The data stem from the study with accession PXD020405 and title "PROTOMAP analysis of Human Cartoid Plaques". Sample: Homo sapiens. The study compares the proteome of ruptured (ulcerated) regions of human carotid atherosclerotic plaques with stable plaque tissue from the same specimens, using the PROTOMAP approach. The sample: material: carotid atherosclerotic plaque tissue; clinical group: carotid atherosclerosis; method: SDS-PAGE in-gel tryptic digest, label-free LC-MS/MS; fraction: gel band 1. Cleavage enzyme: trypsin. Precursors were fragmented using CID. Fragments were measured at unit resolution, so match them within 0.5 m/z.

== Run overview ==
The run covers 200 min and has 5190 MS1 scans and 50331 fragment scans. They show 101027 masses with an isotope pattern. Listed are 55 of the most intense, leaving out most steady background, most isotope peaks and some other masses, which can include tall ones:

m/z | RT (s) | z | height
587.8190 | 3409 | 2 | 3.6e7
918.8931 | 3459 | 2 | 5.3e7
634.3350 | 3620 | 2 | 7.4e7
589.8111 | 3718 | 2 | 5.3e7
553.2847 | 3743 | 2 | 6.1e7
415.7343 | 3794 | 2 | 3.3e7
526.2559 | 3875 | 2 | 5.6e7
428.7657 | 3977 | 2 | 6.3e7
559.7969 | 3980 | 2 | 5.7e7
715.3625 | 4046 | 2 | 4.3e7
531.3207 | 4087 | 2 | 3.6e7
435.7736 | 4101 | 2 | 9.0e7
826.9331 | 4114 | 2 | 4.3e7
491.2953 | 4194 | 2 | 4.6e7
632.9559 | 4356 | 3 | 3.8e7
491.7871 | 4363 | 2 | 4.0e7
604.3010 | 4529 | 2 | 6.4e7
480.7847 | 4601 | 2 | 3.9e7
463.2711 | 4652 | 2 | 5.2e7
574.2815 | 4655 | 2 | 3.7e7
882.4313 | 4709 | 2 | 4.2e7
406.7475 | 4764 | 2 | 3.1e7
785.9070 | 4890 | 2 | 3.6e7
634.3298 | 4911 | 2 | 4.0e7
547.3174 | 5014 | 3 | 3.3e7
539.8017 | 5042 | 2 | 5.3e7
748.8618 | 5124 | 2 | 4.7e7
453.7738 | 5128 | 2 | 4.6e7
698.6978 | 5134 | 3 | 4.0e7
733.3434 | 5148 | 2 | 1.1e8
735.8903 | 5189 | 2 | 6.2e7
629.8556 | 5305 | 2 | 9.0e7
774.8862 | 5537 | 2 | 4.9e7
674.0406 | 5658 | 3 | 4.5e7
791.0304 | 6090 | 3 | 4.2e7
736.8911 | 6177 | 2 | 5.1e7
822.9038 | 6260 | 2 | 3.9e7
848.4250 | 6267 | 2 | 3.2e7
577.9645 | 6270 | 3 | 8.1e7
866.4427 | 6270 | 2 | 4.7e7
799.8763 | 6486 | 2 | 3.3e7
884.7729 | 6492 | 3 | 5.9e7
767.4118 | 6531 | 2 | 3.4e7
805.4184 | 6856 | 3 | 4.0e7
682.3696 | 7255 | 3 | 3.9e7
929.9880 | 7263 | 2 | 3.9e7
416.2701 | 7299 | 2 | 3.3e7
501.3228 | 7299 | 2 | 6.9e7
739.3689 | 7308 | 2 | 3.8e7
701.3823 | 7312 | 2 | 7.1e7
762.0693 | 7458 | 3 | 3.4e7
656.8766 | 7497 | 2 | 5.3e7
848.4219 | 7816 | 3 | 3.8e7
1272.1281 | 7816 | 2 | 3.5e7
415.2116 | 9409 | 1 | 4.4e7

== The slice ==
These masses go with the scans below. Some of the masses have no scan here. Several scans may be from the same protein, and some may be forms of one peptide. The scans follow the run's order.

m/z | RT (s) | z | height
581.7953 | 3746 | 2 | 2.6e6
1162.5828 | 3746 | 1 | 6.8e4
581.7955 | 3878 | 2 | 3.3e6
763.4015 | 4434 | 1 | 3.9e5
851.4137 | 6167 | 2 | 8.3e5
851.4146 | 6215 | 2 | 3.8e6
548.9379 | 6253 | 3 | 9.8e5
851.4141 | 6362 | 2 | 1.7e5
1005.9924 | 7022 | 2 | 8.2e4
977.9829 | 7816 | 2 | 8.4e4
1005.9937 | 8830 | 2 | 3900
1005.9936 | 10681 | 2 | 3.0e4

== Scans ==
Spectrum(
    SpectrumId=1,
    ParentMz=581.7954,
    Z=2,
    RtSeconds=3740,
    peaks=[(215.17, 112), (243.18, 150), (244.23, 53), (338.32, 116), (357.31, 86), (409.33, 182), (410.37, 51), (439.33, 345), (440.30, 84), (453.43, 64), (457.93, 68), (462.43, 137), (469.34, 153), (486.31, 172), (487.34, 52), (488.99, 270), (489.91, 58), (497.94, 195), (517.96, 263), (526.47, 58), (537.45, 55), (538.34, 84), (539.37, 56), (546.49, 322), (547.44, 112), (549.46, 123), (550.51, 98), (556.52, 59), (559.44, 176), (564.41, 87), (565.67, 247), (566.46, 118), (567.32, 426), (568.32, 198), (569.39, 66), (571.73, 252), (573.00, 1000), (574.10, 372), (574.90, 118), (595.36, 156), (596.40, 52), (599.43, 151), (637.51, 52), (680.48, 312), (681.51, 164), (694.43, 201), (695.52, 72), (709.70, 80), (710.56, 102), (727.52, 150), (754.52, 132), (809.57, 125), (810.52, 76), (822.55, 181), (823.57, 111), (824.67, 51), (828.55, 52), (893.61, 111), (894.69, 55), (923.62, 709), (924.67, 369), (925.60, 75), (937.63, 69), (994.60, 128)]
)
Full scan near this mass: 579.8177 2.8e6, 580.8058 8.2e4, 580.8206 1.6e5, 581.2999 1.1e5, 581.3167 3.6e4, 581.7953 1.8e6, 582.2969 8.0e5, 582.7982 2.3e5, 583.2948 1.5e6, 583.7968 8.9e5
Top hit: APTAQVE[Carbamidomethyl]SFR
Certainty: 90%
Competing matches: none found
Fragment assignments: y3 409.33, y3 M+1 410.37, b5 469.34, y8++ 497.94, y9-H2O++ 537.45, y9++ 546.49, precursor-H2O++ 573.00, y4 595.36, y4 M+1 596.40, y5 694.43, y5 M+1 695.52, b7 754.52, y6 822.55, y6 M+1 823.57, y7 893.61, y7 M+1 894.69, y8 994.60

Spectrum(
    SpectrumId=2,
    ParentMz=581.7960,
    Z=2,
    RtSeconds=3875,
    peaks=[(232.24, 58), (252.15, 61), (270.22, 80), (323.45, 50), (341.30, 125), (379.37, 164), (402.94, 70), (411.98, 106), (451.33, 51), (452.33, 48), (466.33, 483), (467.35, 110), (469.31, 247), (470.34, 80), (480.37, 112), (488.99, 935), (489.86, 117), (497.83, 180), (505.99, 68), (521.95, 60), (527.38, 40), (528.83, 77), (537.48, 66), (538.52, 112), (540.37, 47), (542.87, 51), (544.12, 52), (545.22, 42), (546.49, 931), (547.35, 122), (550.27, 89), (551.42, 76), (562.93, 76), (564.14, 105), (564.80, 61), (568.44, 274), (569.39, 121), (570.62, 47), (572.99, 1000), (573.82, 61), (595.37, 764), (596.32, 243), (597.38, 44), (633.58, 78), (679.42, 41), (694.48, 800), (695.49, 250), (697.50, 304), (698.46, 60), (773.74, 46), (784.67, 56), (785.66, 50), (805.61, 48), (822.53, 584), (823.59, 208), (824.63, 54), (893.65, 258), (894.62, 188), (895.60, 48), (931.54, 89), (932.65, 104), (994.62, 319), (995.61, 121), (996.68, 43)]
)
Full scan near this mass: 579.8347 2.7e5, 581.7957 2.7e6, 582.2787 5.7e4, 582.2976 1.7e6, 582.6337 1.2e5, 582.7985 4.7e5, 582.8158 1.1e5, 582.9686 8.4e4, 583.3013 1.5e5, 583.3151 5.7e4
Top hit: unassigned

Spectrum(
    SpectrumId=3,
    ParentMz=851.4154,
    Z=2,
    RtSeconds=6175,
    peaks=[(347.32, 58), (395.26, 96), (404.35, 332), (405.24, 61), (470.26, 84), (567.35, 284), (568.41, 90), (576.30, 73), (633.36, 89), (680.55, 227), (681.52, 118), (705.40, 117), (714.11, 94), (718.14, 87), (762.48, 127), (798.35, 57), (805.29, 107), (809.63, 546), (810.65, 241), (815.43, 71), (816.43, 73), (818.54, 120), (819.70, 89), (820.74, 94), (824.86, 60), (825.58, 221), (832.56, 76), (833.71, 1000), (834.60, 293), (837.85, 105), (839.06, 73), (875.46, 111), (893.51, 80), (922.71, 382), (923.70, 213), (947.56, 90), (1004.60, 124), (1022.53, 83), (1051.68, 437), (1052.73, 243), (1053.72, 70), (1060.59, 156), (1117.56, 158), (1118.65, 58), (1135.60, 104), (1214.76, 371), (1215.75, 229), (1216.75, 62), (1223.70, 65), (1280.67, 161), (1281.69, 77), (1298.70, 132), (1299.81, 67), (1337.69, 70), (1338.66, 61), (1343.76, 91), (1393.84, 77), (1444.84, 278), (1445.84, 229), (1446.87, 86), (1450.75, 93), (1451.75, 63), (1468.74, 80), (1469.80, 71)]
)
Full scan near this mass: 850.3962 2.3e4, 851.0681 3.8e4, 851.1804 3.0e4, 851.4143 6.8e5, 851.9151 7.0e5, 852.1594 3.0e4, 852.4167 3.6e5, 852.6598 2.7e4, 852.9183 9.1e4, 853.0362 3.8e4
Top hit: E[Carbamidomethyl]ATEYEIELYGISK
Certainty: 60%
Competing matches: [Carbamidomethyl]-EATEYEIELYGISK, probability 5%; EATE[Carbamidomethyl]YEIELYGISK, probability 5%
Localization is not certain.
Fragment assignments (first sequence): y3 347.32, y4 404.35, b4-H2O 470.26, y5 567.35, y5 M+1 568.41, b5-H2O 633.36, y6 680.55, y6 M+1 681.52, y12-H2O++ 714.11, b6-H2O 762.48, y7 809.63, y7 M+1 810.65, b7-H2O 875.46, b7 893.51, y8 922.71, y8 M+1 923.70, b8-H2O 1004.60, b8 1022.53, y9 1051.68, y9 M+1 1052.73, b9-H2O 1117.56, b9-H2O M+1 1118.65, b9 1135.60, y10 1214.76, y10 M+1 1215.75, b10-H2O 1280.67, b10 1298.70, b10 M+1 1299.81, b11-H2O 1337.69, b11-H2O M+1 1338.66, y11 1343.76, y12 1444.84, y12 M+1 1445.84, b12-H2O 1450.75, b12-H2O M+1 1451.75, b12 1468.74, b12 M+1 1469.80

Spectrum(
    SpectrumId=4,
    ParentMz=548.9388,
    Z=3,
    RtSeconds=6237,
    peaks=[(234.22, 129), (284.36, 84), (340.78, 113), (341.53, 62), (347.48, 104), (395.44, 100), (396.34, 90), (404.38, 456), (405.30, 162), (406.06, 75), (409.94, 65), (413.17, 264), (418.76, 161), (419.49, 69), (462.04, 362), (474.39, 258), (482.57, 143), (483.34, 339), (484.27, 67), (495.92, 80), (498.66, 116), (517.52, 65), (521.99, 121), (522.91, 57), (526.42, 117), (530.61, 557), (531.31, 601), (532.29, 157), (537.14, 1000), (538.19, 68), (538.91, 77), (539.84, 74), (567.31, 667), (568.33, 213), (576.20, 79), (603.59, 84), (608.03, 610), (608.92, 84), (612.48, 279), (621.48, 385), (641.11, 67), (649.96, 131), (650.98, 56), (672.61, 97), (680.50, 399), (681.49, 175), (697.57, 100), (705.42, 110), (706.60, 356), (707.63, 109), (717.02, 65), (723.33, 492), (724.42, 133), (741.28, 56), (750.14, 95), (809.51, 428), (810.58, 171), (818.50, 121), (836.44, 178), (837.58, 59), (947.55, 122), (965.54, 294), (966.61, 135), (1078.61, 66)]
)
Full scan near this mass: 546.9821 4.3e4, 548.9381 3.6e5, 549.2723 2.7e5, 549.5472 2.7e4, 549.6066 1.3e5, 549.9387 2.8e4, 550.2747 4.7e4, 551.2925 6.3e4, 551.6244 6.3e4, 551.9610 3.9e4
Top hit: EATEYEIELYGISK
Certainty: 99%
Competing matches: none found
Fragment assignments: y2 234.22, y5++ 284.36, y6++ 340.78, y4 404.38, b7-H2O++ 409.94, b4-H2O 413.17, b7++ 418.76, y8++ 462.04, b8-H2O++ 474.39, b8++ 483.34, y9-H2O++ 517.52, y9++ 526.42, y5 567.31, y5 M+1 568.33, b5-H2O 576.20, y10++ 608.03, b10-H2O++ 612.48, b10++ 621.48, b11++ 649.96, y11++ 672.61, y6 680.50, y6 M+1 681.49, b12-H2O++ 697.57, b6-H2O 705.42, b12++ 706.60, b6 723.33, b6 M+1 724.42, b13++ or y13-NH3++ 750.14, y7 809.51, y7 M+1 810.58, b7 836.44, b7 M+1 837.58, b8 965.54, b8 M+1 966.61, b9 1078.61

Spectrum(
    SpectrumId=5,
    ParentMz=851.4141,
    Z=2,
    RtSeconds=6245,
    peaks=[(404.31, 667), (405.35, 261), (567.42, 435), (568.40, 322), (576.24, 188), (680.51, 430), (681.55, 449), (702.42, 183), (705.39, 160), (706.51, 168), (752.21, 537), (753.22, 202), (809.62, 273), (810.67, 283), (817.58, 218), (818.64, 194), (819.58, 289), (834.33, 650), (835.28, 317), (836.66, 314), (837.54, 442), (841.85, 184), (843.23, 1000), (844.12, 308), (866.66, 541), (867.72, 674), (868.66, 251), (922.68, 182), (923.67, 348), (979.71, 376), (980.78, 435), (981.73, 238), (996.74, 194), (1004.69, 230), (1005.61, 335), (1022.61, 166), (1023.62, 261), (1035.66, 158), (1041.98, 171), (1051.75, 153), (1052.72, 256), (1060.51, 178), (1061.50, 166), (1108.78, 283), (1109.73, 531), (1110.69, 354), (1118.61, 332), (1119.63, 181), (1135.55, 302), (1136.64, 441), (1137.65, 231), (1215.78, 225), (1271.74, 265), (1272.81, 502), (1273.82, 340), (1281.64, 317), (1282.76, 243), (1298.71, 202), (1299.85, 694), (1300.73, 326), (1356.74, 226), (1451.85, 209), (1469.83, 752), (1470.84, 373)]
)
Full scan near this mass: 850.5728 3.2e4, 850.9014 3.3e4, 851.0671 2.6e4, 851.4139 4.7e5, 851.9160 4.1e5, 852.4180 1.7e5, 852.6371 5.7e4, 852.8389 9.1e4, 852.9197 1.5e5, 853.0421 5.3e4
Compared with scan 4, this peptide measures about 57.02 Da heavier. The peaks in common include scan 4's y4, y5 and y6. Moved by the same mass: scan 4's b8 to 1022.61, b9 to 1135.55, y7 to 866.66.
Top hit: EATEYEIE[Carbamidomethyl]LYGISK
Certainty: 75%
Competing matches: none found
Fragment assignments: y4 404.31, y5 567.42, b5-H2O 576.24, y6 680.51, b6-H2O 705.39, y7 866.66, y8 979.71, b8 1022.61, y9 1108.78, b9 1135.55, y10 1271.74, b10 1298.71

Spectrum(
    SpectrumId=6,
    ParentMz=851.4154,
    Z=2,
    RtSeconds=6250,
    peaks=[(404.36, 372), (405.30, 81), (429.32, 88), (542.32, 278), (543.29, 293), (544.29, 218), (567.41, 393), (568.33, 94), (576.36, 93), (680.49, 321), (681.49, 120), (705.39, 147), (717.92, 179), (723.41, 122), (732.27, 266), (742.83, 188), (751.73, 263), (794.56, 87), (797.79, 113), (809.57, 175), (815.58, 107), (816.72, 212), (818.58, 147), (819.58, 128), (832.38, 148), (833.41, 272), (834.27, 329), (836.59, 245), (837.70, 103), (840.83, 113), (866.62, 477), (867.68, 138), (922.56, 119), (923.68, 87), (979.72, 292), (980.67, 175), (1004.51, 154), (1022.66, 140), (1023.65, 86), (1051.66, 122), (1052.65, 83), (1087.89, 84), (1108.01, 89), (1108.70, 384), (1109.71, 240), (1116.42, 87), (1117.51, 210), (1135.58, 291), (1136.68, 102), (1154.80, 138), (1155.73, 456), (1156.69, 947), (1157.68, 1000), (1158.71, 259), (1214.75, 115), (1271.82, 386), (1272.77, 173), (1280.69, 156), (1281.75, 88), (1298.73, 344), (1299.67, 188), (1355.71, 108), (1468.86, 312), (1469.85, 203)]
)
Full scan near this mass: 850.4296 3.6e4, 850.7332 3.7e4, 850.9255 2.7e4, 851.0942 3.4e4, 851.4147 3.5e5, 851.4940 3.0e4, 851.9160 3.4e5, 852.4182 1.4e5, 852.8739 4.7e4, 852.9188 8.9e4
Compared with scan 4, the neutral mass is about 57.02 Da heavier. Shared peaks include scan 4's b6, b7, y4, y5 and y6. Moved by the same mass: that scan's b8 to 1022.66, b9 to 1135.58, y7 to 866.62.
Top hit: EATEYEIE[Carbamidomethyl]LYGISK
Certainty: 75%
Competing matches: none found
Fragment assignments: y4 404.36, y4 M+1 405.30, y5 567.41, y5 M+1 568.33, b5-H2O 576.36, y6 680.49, y6 M+1 681.49, b6-H2O 705.39, b6 723.41, y12++ 751.73, b7-H2O 818.58, b7 836.59, b7 M+1 837.70, y7 866.62, y7 M+1 867.68, y8 979.72, y8 M+1 980.67, b8-H2O 1004.51, b8 1022.66, b8 M+1 1023.65, y9 1108.70, y9 M+1 1109.71, b9 1135.58, b9 M+1 1136.68, y10 1271.82, y10 M+1 1272.77, b10-H2O 1280.69, b10-H2O M+1 1281.75, b10 1298.73, b10 M+1 1299.67, b11 1355.71, b12 1468.86, b12 M+1 1469.85

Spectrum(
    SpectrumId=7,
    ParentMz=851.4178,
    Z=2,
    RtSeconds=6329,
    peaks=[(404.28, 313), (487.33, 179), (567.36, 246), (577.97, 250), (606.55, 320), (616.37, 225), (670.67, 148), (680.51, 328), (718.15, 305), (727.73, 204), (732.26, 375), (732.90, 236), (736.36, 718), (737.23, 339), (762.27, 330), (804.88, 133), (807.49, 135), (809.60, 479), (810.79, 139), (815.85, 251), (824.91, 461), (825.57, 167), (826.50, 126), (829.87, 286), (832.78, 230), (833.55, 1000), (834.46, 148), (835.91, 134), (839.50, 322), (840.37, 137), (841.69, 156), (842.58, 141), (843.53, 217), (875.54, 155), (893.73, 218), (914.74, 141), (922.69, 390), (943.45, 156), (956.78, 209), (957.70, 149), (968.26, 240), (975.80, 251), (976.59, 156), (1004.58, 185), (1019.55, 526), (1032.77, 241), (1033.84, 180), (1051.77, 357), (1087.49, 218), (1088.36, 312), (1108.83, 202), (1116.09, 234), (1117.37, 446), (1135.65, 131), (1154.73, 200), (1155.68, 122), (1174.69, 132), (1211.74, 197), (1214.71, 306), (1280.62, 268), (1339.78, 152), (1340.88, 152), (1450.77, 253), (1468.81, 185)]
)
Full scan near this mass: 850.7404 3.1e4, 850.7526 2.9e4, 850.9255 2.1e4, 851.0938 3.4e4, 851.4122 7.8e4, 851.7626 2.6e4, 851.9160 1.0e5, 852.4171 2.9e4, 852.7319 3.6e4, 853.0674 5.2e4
Top hit: EATE[Carbamidomethyl]YEIELYGISK
Certainty: 35%
Competing matches: E[Carbamidomethyl]ATEYEIELYGISK, probability 30%; [Carbamidomethyl]-EATEYEIELYGISK, probability 5%
Localization is not certain.
Fragment assignments (first sequence): y4 404.28, y5 567.36, y6 680.51, b6-H2O 762.27, y7 809.60, y7 M+1 810.79, b7-H2O 875.54, y8 922.69, b8-H2O 1004.58, y9 1051.77, b9 1135.65, y10 1214.71, b10-H2O 1280.62, b12-H2O 1450.77, b12 1468.81

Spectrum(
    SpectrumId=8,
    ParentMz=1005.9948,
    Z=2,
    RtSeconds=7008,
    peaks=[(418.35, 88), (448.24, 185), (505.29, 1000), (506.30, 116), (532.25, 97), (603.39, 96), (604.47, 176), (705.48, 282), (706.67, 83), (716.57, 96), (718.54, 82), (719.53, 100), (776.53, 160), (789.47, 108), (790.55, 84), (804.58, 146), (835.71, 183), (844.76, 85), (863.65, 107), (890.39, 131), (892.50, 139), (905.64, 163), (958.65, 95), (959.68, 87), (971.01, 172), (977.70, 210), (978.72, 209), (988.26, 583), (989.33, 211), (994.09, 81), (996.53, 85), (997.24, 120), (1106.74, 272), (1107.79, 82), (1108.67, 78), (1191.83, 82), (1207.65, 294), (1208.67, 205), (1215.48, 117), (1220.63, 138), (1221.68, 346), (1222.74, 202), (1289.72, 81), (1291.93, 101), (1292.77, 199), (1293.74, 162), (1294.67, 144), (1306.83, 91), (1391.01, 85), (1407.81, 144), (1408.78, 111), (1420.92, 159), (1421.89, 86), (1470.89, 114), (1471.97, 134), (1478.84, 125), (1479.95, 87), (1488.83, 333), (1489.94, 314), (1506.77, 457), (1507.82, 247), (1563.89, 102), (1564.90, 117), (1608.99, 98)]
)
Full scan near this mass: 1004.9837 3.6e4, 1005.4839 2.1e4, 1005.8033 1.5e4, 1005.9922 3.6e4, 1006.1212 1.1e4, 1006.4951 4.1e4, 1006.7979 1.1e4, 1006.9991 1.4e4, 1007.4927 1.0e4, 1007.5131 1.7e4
Top hit: no confident match

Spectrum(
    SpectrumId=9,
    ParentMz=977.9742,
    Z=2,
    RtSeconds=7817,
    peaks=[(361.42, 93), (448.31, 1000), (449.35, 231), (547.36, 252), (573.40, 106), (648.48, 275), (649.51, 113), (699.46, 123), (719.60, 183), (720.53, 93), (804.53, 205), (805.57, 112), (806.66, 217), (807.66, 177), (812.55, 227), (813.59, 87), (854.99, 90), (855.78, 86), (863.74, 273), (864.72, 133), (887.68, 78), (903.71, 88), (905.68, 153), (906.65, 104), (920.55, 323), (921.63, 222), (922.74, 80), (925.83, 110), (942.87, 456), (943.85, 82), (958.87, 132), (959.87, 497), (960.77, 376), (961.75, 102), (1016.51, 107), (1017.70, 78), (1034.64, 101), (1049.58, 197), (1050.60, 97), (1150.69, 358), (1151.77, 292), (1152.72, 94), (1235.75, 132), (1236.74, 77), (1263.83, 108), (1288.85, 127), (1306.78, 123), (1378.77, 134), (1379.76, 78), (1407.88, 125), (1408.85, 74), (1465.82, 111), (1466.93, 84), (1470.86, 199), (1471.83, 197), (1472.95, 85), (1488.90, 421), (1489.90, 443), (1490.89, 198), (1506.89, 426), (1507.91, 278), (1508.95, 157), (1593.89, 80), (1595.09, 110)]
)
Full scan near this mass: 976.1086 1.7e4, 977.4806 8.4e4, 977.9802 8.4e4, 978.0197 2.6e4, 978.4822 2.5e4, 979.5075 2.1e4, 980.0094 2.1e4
Top hit: EVIFSDITENSATVSWR via the M+1 peak
Certainty: 45%
Competing matches: EVIFSDITEN[Deamidated]SATVSWR, probability 45%
Fragment assignments (first sequence): y2 361.42, y3 448.31, y3 M+1 449.35, y4 547.36, y5 648.48, y5 M+1 649.51, y6 719.60, y6 M+1 720.53, b7 804.53, b7 M+1 805.57, y7 806.66, y15++ 863.74, b8-H2O 887.68, b8 905.68, b8 M+1 906.65, y8 920.55, y8 M+1 921.63, b9-H2O 1016.51, b9-H2O M+1 1017.70, b9 1034.64, y9 1049.58, y9 M+1 1050.60, y10 1150.69, y10 M+1 1151.77, b11 1235.75, b11 M+1 1236.74, y11 1263.83, b12 1306.78, y12 1378.77, b13 1407.88, b13 M+1 1408.85, y13 1465.82, y13 M+1 1466.93, b14-H2O 1488.90, b14-NH3 1489.90, b14-NH3 M+1 1490.89, b14 1506.89, b14 M+1 1507.91, b15 1593.89

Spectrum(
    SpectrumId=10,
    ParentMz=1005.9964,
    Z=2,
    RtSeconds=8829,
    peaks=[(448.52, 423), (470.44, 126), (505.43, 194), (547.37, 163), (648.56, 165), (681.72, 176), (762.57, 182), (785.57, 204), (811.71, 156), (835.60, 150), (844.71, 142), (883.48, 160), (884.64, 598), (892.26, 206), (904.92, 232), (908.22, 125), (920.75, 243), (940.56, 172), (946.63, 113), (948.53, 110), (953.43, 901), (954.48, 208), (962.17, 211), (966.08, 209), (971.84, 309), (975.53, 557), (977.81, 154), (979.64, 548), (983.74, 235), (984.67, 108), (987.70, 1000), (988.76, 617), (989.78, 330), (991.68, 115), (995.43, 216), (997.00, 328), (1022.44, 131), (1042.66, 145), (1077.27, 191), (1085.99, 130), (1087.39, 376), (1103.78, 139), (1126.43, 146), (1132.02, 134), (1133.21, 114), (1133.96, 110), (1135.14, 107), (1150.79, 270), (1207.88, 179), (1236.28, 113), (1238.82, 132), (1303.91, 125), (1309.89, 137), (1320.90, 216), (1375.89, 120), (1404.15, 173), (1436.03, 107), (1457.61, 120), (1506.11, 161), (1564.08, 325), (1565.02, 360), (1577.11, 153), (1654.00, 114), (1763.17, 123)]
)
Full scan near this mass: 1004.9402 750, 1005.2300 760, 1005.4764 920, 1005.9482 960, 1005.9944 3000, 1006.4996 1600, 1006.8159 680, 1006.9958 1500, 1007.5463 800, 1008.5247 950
Top hit: unassigned

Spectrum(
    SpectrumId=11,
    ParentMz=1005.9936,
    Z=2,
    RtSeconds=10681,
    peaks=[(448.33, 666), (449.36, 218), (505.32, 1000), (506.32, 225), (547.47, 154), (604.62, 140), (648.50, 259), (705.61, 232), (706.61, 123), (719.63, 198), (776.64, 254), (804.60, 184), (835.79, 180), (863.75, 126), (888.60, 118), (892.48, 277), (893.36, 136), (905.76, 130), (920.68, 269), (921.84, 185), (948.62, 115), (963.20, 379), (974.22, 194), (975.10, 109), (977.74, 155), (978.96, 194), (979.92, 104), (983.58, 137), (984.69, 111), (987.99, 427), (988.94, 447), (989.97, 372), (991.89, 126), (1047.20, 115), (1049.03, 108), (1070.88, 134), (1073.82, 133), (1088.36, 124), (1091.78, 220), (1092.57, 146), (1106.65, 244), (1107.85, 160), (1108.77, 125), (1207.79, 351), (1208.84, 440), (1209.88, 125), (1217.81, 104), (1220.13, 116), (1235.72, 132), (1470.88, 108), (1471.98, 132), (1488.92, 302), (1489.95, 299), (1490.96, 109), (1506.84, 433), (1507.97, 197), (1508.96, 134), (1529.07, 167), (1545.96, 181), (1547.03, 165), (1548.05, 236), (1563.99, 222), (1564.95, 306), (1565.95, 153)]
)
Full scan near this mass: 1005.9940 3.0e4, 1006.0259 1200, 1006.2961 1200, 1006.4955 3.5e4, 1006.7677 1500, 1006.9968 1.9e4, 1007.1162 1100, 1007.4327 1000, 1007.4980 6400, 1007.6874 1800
Top hit: EVIFSDITE[Carbamidomethyl]NSATVSWR
Certainty: 50%
Competing matches: none found
Fragment assignments: y3 448.33, y3 M+1 449.36, y4 547.47, y10++ 604.62, y5 648.50, y6 719.63, a7 776.64, b7 804.60, y14++ 835.79, b8 905.76, y8 920.68, y8 M+1 921.84, b9 1091.78, y9 1106.65, y9 M+1 1107.85, y10 1207.79, b14-H2O 1545.96, b14-H2O M+1 1547.03, b14 1563.99

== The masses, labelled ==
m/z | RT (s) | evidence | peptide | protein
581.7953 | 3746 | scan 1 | APTAQVE[Carbamidomethyl]SFR | TNC
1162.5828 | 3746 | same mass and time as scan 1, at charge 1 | APTAQVE[Carbamidomethyl]SFR | TNC
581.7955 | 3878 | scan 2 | unassigned | -
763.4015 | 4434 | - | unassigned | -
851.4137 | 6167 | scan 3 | E[Carbamidomethyl]ATEYEIELYGISK (uncertain) | TNC, if the peptide is right
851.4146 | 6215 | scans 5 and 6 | EATEYEIE[Carbamidomethyl]LYGISK (uncertain) | TNC, if the peptide is right
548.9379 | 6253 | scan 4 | EATEYEIELYGISK | TNC
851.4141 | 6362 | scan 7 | EATE[Carbamidomethyl]YEIELYGISK (only a guess) | TNC, if the peptide is right
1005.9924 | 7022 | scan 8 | unassigned | -
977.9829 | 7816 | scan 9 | EVIFSDITENSATVSWR via the M+1 peak (modification uncertain) | TNC
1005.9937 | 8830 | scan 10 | unassigned | -
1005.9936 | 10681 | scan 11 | EVIFSDITE[Carbamidomethyl]NSATVSWR (only a guess) | TNC, if the peptide is right

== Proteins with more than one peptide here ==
- Scans 1, 4 and 9: 3 peptides of Tenascin (TNC, P24821). These scans cover residues 1682-1695 and 1715-1741 of its 2201 residues. Scans 3, 5, 6, 7 and 11 may belong here too.